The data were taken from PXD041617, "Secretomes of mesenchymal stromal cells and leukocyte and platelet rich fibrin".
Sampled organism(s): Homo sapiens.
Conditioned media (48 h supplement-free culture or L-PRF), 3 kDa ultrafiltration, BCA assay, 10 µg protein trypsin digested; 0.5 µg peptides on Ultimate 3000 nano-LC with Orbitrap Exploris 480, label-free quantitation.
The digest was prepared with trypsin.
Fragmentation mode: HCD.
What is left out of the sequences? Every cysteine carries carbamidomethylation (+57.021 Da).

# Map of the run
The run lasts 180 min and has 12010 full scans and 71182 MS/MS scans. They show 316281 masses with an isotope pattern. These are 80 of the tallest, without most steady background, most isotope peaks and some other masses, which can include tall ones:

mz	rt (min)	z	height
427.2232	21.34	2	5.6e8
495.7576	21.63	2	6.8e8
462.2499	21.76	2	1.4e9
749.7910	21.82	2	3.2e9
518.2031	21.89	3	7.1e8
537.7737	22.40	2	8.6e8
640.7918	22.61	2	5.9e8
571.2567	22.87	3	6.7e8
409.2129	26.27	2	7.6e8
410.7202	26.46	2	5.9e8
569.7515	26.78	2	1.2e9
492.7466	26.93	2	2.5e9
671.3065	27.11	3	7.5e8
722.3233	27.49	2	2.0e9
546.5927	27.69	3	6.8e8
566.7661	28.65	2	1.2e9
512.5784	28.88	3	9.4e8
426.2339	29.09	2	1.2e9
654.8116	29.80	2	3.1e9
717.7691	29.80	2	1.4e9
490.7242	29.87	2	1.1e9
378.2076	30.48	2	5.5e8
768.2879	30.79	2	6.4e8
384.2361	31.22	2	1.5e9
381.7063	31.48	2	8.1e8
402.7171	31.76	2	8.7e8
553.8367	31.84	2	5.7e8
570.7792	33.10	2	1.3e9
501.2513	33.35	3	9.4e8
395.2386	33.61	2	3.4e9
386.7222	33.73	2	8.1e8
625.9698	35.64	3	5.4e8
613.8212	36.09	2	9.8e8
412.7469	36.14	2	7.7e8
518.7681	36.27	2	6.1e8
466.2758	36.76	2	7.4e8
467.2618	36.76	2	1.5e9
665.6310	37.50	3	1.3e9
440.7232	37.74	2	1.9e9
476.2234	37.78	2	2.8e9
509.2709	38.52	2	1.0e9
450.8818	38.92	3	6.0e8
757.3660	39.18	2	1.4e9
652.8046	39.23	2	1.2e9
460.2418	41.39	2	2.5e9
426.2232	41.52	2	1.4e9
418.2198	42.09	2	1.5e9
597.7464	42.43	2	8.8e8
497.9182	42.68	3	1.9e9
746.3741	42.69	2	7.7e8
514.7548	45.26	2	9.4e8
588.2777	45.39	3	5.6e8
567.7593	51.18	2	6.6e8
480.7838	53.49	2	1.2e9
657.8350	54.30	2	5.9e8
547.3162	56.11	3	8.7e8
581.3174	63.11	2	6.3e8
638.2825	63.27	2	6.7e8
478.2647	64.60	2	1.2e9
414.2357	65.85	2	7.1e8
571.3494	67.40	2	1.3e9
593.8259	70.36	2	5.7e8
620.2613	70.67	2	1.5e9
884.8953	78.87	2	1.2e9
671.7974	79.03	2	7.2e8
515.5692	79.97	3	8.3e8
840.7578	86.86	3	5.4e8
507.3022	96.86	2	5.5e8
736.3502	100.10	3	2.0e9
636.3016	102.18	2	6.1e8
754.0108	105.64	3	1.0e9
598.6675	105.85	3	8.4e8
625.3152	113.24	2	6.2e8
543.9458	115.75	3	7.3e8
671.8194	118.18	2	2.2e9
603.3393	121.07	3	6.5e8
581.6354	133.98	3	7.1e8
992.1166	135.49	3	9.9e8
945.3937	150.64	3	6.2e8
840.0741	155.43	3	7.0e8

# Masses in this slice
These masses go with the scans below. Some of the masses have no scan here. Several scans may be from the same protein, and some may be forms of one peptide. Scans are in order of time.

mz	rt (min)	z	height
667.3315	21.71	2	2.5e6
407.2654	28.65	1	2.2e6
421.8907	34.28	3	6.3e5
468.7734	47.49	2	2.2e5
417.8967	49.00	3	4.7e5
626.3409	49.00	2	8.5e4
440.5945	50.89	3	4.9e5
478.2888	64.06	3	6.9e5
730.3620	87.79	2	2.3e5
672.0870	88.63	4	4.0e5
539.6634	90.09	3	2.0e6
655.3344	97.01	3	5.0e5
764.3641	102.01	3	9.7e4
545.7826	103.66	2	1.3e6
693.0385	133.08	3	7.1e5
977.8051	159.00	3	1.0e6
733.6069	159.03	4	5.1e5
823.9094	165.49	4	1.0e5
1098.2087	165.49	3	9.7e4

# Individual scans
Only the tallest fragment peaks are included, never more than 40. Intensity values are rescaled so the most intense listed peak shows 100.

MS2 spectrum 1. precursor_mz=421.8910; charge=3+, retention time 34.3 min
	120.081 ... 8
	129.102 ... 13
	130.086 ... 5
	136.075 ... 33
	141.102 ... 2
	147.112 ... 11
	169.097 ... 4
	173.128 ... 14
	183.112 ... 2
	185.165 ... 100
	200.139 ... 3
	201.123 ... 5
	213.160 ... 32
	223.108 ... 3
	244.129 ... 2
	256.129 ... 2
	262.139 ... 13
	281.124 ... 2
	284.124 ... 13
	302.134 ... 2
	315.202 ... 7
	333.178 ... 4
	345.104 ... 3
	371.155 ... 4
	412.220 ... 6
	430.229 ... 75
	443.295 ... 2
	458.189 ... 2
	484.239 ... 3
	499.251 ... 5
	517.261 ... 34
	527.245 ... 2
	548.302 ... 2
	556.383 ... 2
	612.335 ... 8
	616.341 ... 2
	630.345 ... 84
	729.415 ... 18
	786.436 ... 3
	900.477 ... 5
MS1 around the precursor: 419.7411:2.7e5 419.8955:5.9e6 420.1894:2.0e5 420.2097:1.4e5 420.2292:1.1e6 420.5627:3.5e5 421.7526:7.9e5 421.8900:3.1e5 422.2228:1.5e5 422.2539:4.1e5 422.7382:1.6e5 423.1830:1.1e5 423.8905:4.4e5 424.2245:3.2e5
Best match: YSLNDDLKPAK (confidence 90%)
Source protein: Complement C5 (C5, P01031)
Fragment annotation: {"y1-H2O": 129.102, "y1-NH3": 130.086, "Imm-Y": 136.075, "y1": 147.112, "y2-H2O": 200.139, "y2-NH3": 201.123, "a2": 223.108, "y3": 315.202, "y4": 443.295, "y5": 556.383, "y7": 786.436, "y8": 900.477}

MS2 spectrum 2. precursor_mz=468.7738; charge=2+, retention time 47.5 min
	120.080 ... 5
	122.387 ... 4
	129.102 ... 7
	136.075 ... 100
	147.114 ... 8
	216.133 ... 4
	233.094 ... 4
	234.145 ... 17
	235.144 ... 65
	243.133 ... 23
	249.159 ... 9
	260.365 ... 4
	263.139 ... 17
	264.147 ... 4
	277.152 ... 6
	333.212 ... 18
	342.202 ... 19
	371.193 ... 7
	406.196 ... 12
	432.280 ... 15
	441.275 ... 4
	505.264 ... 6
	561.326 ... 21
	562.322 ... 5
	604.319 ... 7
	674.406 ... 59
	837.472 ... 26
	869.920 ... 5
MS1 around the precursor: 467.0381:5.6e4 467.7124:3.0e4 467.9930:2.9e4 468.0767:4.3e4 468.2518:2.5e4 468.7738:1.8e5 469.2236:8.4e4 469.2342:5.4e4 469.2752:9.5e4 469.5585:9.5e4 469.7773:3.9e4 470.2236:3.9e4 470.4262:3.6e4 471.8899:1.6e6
Best match: VYLEVVSK (confidence 99%)
Source protein: Complement C5 (C5, P01031)
Fragment annotation: {"y1-H2O": 129.102, "Imm-Y": 136.075, "y1": 147.114, "y2-H2O": 216.133, "y2": 234.145, "a2": 235.144, "internal LE": 243.133, "internal YL-CO": 249.159, "b2": 263.139, "internal YL": 277.152, "y3": 333.212, "internal LEV": 342.202, "internal YLE": 406.196, "y4": 432.280, "b4": 505.264, "y5": 561.326, "y6": 674.406, "y7": 837.472}

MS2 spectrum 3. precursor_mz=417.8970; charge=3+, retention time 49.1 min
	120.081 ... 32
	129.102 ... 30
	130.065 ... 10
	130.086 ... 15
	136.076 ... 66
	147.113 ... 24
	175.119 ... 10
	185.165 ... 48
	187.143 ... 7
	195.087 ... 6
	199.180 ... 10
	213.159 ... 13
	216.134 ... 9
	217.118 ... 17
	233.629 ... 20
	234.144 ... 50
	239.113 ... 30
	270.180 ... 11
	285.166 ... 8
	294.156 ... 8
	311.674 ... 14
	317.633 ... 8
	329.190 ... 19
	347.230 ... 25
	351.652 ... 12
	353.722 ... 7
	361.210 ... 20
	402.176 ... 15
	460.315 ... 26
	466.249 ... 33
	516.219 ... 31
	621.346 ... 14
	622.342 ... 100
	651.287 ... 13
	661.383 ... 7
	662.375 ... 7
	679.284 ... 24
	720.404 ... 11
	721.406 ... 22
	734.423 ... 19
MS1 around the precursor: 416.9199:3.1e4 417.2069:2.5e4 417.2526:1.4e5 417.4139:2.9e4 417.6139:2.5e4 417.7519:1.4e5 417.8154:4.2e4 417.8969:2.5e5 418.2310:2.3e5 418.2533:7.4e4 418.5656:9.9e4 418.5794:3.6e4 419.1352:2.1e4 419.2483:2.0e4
Best match: THYNYLILSK (confidence 99%)
Source protein: Complement C5 (C5, P01031)
Fragment annotation: {"y1-H2O": 129.102, "y1-NH3": 130.086, "Imm-Y": 136.076, "y1": 147.113, "y2-H2O": 216.134, "y2-NH3": 217.118, "y2": 234.144, "b2": 239.113, "y3": 347.230, "b3": 402.176, "y4": 460.315, "b4": 516.219, "a5": 651.287, "b5": 679.284}

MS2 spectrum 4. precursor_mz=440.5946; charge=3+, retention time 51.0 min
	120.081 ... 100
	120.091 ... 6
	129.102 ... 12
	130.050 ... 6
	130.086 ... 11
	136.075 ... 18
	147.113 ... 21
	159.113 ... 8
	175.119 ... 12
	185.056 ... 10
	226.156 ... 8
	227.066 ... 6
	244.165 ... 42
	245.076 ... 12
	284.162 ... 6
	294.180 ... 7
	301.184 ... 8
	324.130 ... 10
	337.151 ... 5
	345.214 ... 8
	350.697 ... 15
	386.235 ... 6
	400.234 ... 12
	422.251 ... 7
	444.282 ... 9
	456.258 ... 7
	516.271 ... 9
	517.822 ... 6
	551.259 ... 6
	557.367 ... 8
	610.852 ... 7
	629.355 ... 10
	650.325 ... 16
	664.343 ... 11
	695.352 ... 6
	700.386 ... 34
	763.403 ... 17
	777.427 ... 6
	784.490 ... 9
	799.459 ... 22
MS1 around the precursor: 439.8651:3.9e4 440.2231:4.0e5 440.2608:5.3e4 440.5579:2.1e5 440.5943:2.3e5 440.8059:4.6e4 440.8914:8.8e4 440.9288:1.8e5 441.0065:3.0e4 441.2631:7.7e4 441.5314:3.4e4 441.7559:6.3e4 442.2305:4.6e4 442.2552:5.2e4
Best match: VGEHLNIIVTPK (confidence 99%)
Source protein: Complement C5 (C5, P01031)
Fragment annotation: {"a2": 129.102, "y1-NH3": 130.086, "y1": 147.113, "y2-H2O": 226.156, "y2": 244.165, "internal GEH": 324.130, "y3": 345.214, "y4": 444.282, "y9^2+": 517.822, "y5": 557.367, "y11^2+": 610.852, "b6": 650.325, "b7": 763.403, "y7": 784.490}

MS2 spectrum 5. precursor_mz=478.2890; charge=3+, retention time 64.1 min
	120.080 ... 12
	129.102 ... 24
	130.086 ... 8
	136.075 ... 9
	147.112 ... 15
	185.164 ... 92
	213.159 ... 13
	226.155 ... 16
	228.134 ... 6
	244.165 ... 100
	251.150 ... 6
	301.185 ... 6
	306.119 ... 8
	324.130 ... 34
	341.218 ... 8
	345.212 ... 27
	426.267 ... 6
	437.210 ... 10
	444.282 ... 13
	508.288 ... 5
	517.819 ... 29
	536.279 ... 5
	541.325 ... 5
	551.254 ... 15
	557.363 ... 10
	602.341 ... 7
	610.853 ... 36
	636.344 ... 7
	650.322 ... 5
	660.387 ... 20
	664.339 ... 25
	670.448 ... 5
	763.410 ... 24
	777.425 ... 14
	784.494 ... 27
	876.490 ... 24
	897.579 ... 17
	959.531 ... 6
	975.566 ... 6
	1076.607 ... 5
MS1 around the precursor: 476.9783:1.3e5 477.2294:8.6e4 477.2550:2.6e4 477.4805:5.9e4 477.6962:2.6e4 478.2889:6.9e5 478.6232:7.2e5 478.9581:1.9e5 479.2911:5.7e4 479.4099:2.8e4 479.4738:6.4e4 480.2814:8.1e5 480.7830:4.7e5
Against scan 4, the neutral mass is about 113.08 Da heavier. Recurring here: that scan's y1, y2, y3, y4, y5, y7, y9^2+ and y11^2+. Moved by the same mass: scan 4's b6 to 763.410 (b7 here), b7 to 876.490 (b8 here).
Best match: LVGEHLNIIVTPK (confidence 99%)
Source protein: Complement C5 (C5, P01031)
Fragment annotation: {"y1-H2O": 129.102, "y1-NH3": 130.086, "y1": 147.112, "a2": 185.164, "b2": 213.159, "y2-H2O": 226.155, "internal LN": 228.134, "y2": 244.165, "internal HL": 251.150, "internal GEH-H2O": 306.119, "internal GEH": 324.130, "internal LNI": 341.218, "y3": 345.212, "y4-H2O": 426.267, "internal GEHL": 437.210, "y4": 444.282, "a5": 508.288, "y9^2+": 517.819, "b5": 536.279, "y5": 557.363, "y11-NH3^2+": 602.341, "y11^2+": 610.853, "y12^2+": 660.387, "y6": 670.448, "b7": 763.410, "y7": 784.494, "b8": 876.490, "y8": 897.579}

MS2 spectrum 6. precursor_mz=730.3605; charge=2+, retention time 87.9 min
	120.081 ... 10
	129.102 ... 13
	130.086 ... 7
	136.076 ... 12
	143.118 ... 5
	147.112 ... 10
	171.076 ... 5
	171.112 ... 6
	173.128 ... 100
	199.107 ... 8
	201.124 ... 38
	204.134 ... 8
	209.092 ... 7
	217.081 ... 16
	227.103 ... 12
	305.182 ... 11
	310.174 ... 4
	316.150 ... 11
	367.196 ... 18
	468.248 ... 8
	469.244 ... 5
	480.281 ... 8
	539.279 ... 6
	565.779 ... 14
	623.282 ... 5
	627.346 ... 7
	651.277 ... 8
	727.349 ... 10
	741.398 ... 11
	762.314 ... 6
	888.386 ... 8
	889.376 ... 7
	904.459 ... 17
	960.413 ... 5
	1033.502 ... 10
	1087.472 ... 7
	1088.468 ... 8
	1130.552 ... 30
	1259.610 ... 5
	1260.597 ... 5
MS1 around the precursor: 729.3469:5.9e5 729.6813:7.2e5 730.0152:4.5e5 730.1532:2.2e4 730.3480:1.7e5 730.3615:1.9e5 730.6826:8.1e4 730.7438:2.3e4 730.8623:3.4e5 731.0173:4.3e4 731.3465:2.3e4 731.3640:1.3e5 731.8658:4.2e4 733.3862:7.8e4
Best match: SIEPEYNFIGYK (confidence 99%)
Source protein: Complement C5 (C5, P01031)
Fragment annotation: {"Imm-F": 120.081, "y1-H2O": 129.102, "y1-NH3": 130.086, "Imm-Y": 136.076, "internal IG-CO": 143.118, "y1": 147.112, "internal IG": 171.112, "a2": 173.128, "internal EP-CO": 199.107, "b2": 201.124, "internal EP-H2O": 209.092, "internal EP": 227.103, "y2": 310.174, "y3": 367.196, "y4": 480.281, "y9^2+": 565.779, "y5": 627.346, "internal PEYNF": 651.277, "y6": 741.398, "y7": 904.459, "y8": 1033.502, "y9": 1130.552, "y10": 1259.610}

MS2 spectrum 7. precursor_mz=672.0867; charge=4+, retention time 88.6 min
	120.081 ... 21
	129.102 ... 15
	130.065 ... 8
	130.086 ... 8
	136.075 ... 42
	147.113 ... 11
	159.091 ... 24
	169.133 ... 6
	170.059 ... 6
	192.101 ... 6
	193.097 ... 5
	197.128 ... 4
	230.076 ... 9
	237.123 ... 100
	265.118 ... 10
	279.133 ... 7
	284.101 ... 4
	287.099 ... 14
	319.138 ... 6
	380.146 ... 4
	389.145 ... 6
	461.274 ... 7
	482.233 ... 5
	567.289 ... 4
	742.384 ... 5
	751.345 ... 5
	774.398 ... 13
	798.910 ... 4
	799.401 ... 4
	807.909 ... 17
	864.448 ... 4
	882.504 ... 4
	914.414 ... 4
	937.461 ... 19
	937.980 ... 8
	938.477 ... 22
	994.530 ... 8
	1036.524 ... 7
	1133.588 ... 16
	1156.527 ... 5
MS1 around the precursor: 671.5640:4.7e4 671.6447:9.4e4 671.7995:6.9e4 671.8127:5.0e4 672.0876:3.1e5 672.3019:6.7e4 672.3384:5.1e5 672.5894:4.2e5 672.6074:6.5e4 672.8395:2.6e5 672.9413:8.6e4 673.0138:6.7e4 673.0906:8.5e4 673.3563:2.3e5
Best match: TYDNGFLFIHTDKPVYTPDQSVK (confidence 99%)
Source protein: Complement C5 (C5, P01031)
Fragment annotation: {"Imm-F": 120.081, "y1-H2O": 129.102, "y1-NH3": 130.086, "Imm-Y": 136.075, "y1": 147.113, "internal PV-CO": 169.133, "internal PV": 197.128, "internal DN": 230.076, "a2": 237.123, "b2": 265.118, "internal DNG": 287.099, "internal NGF": 319.138, "b3": 380.146, "y4": 461.274, "internal HTDK": 482.233, "y10^2+": 567.289, "y7": 774.398, "y14-H2O^2+": 798.910, "y14-NH3^2+": 799.401, "y14^2+": 807.909, "y15^2+": 864.448, "y8": 937.461, "y16^2+": 937.980, "y17^2+": 994.530, "y9": 1036.524, "y10": 1133.588}

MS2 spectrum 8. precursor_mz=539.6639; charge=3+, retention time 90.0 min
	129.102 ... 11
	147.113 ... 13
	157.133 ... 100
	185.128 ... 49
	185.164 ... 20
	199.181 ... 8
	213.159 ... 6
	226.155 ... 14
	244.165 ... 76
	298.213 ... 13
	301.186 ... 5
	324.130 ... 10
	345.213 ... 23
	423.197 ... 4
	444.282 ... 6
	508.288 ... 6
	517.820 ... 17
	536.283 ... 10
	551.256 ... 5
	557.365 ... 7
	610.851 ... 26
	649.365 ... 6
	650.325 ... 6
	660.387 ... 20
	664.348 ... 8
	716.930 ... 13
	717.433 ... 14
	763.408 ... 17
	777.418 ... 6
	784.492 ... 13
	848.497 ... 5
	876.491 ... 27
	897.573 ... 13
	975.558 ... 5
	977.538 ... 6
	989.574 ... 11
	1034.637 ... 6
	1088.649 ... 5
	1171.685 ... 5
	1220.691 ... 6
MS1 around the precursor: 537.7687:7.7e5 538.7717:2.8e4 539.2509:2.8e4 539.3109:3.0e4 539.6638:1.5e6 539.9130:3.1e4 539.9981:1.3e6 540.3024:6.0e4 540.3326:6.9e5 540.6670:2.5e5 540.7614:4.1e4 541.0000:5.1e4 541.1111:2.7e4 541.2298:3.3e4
Against scan 5, this peptide measures about 184.12 Da heavier. The peaks in common include that scan's y3, y4, y5, y7, y8, y9^2+, y11^2+ and y12^2+.
Best match: ALLVGEHLNIIVTPK (confidence 99%)
Source protein: Complement C5 (C5, P01031)
Fragment annotation: {"y1-H2O": 129.102, "y1": 147.113, "a2": 157.133, "b2": 185.128, "internal LV-CO": 185.164, "internal LV": 213.159, "y2-H2O": 226.155, "y2": 244.165, "b3": 298.213, "internal GEH": 324.130, "y3": 345.213, "internal VGEH": 423.197, "y4": 444.282, "y9^2+": 517.820, "y5": 557.365, "y11^2+": 610.851, "y12^2+": 660.387, "y13^2+": 716.930, "y13^2+ isotope": 717.433, "y7": 784.492, "y8": 897.573, "y9": 1034.637, "y11": 1220.691}

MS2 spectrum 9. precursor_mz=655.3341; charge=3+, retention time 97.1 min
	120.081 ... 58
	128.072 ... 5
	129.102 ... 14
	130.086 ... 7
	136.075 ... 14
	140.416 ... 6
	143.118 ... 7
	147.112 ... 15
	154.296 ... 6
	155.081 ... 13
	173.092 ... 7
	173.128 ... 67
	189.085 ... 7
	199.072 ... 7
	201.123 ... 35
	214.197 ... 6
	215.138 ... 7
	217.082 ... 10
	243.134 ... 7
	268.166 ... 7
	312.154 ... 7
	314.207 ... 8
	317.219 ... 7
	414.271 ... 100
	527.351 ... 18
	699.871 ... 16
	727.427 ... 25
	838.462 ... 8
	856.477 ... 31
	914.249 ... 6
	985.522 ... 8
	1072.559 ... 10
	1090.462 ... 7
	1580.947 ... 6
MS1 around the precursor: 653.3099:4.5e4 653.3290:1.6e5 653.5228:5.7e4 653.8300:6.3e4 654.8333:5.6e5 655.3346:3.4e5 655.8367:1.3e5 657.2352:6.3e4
Best match: TVIESTGGFSEEAEIPGIK (confidence 99%)
Source protein: Complement C5 (C5, P01031)
Fragment annotation: {"Imm-F": 120.081, "y1-H2O": 129.102, "y1-NH3": 130.086, "y1": 147.112, "internal PG": 155.081, "a2": 173.128, "internal ST": 189.085, "internal ES-H2O": 199.072, "b2": 201.123, "internal IE-CO": 215.138, "internal ES": 217.082, "internal IE": 243.134, "internal IPG": 268.166, "b3": 314.207, "y3": 317.219, "y4": 414.271, "y5": 527.351, "y7": 727.427, "y8-H2O": 838.462, "y8": 856.477, "y9": 985.522, "y10": 1072.559}

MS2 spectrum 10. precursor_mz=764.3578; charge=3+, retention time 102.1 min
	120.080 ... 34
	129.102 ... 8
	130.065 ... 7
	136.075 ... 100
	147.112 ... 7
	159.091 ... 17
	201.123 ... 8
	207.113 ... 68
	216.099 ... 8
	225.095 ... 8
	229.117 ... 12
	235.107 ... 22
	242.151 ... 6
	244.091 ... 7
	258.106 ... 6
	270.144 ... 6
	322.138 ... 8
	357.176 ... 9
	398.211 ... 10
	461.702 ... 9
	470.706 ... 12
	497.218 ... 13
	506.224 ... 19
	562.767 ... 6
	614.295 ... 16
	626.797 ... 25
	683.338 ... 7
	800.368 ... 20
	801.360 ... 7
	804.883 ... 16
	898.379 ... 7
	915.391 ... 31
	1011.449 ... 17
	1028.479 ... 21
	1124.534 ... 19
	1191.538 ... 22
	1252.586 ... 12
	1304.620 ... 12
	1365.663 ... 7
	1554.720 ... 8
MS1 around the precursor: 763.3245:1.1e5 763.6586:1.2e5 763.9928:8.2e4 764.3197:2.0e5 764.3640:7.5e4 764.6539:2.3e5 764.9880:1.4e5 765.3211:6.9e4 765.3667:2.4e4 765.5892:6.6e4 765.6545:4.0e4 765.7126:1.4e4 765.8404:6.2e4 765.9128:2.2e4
Best match: AYSSLSQSYLYIDWTDNHK (confidence 99%)
Source protein: Complement C5 (C5, P01031)
Fragment annotation: {"y1-H2O": 129.102, "Imm-Y": 136.075, "y1": 147.112, "Imm-W": 159.091, "internal SL": 201.123, "a2": 207.113, "internal SQ": 216.099, "internal ID": 229.117, "b2": 235.107, "b3": 322.138, "y3": 398.211, "y8-NH3^2+": 506.224, "y5": 614.295, "y6": 800.368, "y7-NH3": 898.379, "y7": 915.391, "y8-NH3": 1011.449, "y8": 1028.479, "y9": 1191.538, "y10": 1304.620, "y12": 1554.720}

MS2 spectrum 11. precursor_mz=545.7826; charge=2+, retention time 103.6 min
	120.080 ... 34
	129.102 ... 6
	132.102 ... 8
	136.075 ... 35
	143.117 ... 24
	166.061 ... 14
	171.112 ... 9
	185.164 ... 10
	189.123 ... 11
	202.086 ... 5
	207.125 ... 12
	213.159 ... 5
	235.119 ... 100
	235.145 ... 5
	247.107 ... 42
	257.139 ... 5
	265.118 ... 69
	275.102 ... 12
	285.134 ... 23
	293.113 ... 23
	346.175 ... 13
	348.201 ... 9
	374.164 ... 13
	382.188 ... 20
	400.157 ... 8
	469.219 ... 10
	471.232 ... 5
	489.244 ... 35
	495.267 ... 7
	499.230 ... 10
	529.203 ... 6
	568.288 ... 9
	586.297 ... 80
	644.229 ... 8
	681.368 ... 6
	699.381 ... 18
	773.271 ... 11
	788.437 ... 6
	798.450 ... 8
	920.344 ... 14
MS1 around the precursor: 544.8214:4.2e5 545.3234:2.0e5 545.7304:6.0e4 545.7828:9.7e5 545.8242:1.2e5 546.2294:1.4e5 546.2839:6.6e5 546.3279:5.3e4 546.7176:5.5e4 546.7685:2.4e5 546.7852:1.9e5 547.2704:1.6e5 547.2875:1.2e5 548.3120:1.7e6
Best match: EYVLPHFSV (confidence 99%)
Source protein: Complement C5 (C5, P01031)
Fragment annotation: {"Imm-F": 120.080, "Imm-Y": 136.075, "internal VL-CO": 185.164, "internal PH-CO": 207.125, "internal VL": 213.159, "internal PH": 235.119, "internal HF-CO": 257.139, "a2": 265.118, "b2-H2O": 275.102, "internal HF": 285.134, "b2": 293.113, "internal LPH": 348.201, "internal PHF": 382.188, "internal PHFS": 469.219, "y4-H2O": 471.232, "y4": 489.244, "internal LPHF": 495.267, "y5-H2O": 568.288, "y5": 586.297, "y6-H2O": 681.368, "y6": 699.381, "y7": 798.450}

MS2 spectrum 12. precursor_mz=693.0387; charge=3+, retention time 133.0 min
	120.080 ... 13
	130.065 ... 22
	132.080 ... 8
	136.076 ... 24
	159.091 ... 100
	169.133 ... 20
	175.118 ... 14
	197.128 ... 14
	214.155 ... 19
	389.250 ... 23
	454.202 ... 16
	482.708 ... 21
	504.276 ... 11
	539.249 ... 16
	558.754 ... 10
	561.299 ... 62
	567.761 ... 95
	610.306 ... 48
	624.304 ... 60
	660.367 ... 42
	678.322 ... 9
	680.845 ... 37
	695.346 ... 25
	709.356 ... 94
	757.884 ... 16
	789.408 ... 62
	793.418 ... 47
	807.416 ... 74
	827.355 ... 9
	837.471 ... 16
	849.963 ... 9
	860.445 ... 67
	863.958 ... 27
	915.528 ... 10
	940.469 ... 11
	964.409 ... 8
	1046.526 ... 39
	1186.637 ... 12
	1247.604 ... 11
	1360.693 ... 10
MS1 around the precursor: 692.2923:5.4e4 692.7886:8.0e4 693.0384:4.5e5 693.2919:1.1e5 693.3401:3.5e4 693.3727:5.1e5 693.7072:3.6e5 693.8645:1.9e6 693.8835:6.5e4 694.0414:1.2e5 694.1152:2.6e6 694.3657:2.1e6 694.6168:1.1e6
Best match: QLPGGQNPVSYVYLEVVSK (confidence 60%)
Source protein: Complement C5 (C5, P01031), if the peptide is right
Fragment annotation: {"Imm-Y": 136.076, "a2": 214.155, "b7-NH3": 678.322, "b7": 695.346, "y7": 837.471, "y10": 1186.637}
Looks chimeric with: ERGPEEEHLGILGPVIWAEVGDTIR/4 at m/z 693.86, with y1 175.118, y3 389.250, y4 504.276, y5 561.299, y6 660.367, y7 789.408, b7 827.355, y8 860.445, b8 964.409, y9 1046.526, b11 1247.604, b12 1360.693

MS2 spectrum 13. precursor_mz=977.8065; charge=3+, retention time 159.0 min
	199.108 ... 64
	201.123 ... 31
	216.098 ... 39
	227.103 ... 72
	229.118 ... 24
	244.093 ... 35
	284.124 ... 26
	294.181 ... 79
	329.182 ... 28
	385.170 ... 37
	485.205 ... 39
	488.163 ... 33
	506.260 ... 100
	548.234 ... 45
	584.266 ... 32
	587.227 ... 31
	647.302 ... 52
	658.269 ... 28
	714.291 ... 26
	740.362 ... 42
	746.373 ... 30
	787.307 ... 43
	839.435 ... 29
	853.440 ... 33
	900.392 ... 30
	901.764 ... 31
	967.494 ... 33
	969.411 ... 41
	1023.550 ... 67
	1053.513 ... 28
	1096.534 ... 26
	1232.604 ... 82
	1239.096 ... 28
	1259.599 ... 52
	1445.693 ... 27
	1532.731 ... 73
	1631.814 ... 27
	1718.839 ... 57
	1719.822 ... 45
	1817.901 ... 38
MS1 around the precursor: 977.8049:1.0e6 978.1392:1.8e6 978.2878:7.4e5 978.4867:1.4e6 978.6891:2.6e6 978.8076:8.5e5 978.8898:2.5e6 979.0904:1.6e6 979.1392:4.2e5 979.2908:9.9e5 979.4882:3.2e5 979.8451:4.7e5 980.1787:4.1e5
Best match: IDPEGSEVDMVEEIDHIGIISFPDFK (confidence 90%)
Source protein: Complement C5 (C5, P01031)
Fragment annotation: {"a2": 201.123, "b2": 229.118, "internal PEG": 284.124, "y2": 294.181, "y4": 506.260, "y6": 740.362, "y7": 853.440, "y24^3+": 901.764, "y9": 1023.550, "b20^2+": 1096.534, "y22^2+": 1239.096}

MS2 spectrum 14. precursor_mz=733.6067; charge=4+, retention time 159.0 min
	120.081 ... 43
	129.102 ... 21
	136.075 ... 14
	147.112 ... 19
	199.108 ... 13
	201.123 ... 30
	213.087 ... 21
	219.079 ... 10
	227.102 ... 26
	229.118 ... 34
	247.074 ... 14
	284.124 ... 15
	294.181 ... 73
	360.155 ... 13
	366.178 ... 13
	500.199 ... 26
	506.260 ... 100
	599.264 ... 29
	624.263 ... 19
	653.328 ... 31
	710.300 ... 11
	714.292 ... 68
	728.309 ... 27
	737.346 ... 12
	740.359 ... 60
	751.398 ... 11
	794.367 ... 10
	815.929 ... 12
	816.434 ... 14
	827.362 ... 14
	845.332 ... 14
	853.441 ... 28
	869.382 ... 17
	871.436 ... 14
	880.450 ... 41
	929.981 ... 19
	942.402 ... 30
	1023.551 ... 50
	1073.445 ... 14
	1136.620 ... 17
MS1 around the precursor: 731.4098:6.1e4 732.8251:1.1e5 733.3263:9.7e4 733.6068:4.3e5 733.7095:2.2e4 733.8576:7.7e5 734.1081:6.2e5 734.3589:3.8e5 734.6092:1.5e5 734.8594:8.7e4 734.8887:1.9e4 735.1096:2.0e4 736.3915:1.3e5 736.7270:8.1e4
Same neutral mass as scan 13, at another charge and at about the same time. Shared peaks include scan 13's b2, y2, y4, y6, y7 and y9.
Best match: IDPEGSEVDMVEEIDHIGIISFPDFK (confidence 99%)
Source protein: Complement C5 (C5, P01031)
Fragment annotation: {"Imm-F": 120.081, "y1-H2O": 129.102, "y1": 147.112, "internal PE-CO": 199.108, "a2": 201.123, "internal DP": 213.087, "internal DM-CO": 219.079, "internal PE": 227.102, "b2": 229.118, "internal DM": 247.074, "internal PEG": 284.124, "y2": 294.181, "internal MVE": 360.155, "internal IDH": 366.178, "internal PEGSE": 500.199, "y4": 506.260, "b6": 599.264, "y5": 653.328, "b7-H2O": 710.300, "b7": 728.309, "y6": 740.359, "y13^2+": 751.398, "y14^2+": 815.929, "y14^2+ isotope": 816.434, "y7": 853.441, "y15-H2O^2+": 871.436, "y15^2+": 880.450, "y16^2+": 929.981, "b9": 942.402, "y9": 1023.551, "b10": 1073.445, "y10": 1136.620}

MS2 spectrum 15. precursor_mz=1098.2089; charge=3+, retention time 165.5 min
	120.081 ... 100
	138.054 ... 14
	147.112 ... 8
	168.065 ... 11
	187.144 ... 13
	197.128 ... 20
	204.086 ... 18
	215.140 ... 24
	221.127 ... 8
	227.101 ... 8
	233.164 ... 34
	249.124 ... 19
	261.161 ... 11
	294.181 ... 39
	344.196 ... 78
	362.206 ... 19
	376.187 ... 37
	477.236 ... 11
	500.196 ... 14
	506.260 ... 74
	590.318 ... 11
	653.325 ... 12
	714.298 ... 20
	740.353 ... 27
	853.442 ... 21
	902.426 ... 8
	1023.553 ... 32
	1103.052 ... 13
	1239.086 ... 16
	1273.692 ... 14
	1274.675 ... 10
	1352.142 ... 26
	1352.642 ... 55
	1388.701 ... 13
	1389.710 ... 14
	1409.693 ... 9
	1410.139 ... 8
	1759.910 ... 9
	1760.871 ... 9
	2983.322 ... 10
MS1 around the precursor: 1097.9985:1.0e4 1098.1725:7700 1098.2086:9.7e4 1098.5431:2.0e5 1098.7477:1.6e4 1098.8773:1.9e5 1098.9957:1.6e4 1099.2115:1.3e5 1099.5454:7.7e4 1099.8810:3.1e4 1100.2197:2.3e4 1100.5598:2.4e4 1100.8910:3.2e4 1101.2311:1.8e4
Against scan 14, this peptide measures about 361.21 Da heavier. Shared peaks include that scan's y1, y2, y4, y5, y6, y7 and y9. Shifted by that mass: that scan's b2 to 590.318 (b5 here).
Best match: LTFIDPEGSEVDMVEEIDHIGIISFPDFK (confidence 99%)
Source protein: Complement C5 (C5, P01031)
Fragment annotation: {"Imm-F": 120.081, "y1": 147.112, "a2": 187.144, "b2-H2O": 197.128, "b2": 215.140, "internal TF-CO": 221.127, "internal PE": 227.101, "internal FI-CO": 233.164, "internal TF": 249.124, "internal FI": 261.161, "y2": 294.181, "b3-H2O": 344.196, "b3": 362.206, "internal FID": 376.187, "internal TFID": 477.236, "internal PEGSE": 500.196, "y4": 506.260, "b5": 590.318, "y5": 653.325, "y6": 740.353, "y7": 853.442, "y9": 1023.553, "y22^2+": 1239.086, "y11": 1273.692, "y24^2+": 1352.142, "y24^2+ isotope": 1352.642, "y12": 1388.701, "y12 isotope": 1389.710, "y15": 1759.910}

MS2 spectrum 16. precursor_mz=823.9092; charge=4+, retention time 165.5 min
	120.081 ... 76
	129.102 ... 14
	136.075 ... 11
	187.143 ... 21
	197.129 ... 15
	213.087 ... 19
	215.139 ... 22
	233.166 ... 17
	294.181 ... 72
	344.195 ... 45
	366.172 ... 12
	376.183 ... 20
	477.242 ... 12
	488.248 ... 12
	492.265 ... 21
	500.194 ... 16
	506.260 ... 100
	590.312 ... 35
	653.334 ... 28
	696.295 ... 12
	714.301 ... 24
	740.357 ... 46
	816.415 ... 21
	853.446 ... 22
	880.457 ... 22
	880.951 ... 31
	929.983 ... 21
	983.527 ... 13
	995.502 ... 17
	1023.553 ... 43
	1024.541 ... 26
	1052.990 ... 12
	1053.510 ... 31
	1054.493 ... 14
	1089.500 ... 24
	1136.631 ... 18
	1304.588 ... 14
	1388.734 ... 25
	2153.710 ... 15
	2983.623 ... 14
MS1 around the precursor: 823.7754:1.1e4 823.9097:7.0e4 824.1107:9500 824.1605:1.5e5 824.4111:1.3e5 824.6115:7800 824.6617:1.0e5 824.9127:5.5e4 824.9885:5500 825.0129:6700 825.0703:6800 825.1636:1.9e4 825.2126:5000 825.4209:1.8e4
The same neutral mass as scan 15, at another charge and at about the same time. Recurring here: scan 15's b2, b5, y2, y4, y5, y6, y7 and y9.
Best match: LTFIDPEGSEVDMVEEIDHIGIISFPDFK (confidence 98%)
Source protein: Complement C5 (C5, P01031)
Fragment annotation: {"Imm-F": 120.081, "y1-H2O": 129.102, "a2": 187.143, "b2-H2O": 197.129, "internal DP": 213.087, "b2": 215.139, "y2": 294.181, "b3-H2O": 344.195, "y4-H2O": 488.248, "y4": 506.260, "b5": 590.312, "y5": 653.334, "y6": 740.357, "b7": 816.415, "y7": 853.446, "y15^2+": 880.457, "y15^2+ isotope": 880.951, "y16^2+": 929.983, "y17^2+": 995.502, "y9": 1023.553, "b10": 1089.500, "y10": 1136.631, "y12": 1388.734}

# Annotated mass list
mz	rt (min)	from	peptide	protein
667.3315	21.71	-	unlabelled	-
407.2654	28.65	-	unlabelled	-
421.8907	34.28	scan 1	YSLNDDLKPAK	C5
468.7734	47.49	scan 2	VYLEVVSK	C5
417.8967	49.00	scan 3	THYNYLILSK	C5
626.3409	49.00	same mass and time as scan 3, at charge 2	THYNYLILSK	C5
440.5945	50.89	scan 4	VGEHLNIIVTPK	C5
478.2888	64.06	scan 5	LVGEHLNIIVTPK	C5
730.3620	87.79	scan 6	SIEPEYNFIGYK	C5
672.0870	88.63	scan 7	TYDNGFLFIHTDKPVYTPDQSVK	C5
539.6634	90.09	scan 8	ALLVGEHLNIIVTPK	C5
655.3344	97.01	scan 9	TVIESTGGFSEEAEIPGIK	C5
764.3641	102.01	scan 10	AYSSLSQSYLYIDWTDNHK	C5
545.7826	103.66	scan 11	EYVLPHFSV	C5
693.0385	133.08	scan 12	QLPGGQNPVSYVYLEVVSK (uncertain)	C5, if the peptide is right
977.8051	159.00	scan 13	IDPEGSEVDMVEEIDHIGIISFPDFK	C5
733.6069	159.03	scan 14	IDPEGSEVDMVEEIDHIGIISFPDFK	C5
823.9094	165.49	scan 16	LTFIDPEGSEVDMVEEIDHIGIISFPDFK	C5
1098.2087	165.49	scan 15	LTFIDPEGSEVDMVEEIDHIGIISFPDFK	C5

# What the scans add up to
- Scans 1, 2, 3, 4, 5, 6, 7, 8, 9, 10, 11, 13, 14, 15 and 16: 13 peptides of Complement C5 (C5, P01031). These scans cover residues 102-109, 120-142, 146-156, 161-189, 221-241, 328-346, 456-489 and 497-506 of its 1676 residues. Scan 12 may belong here too.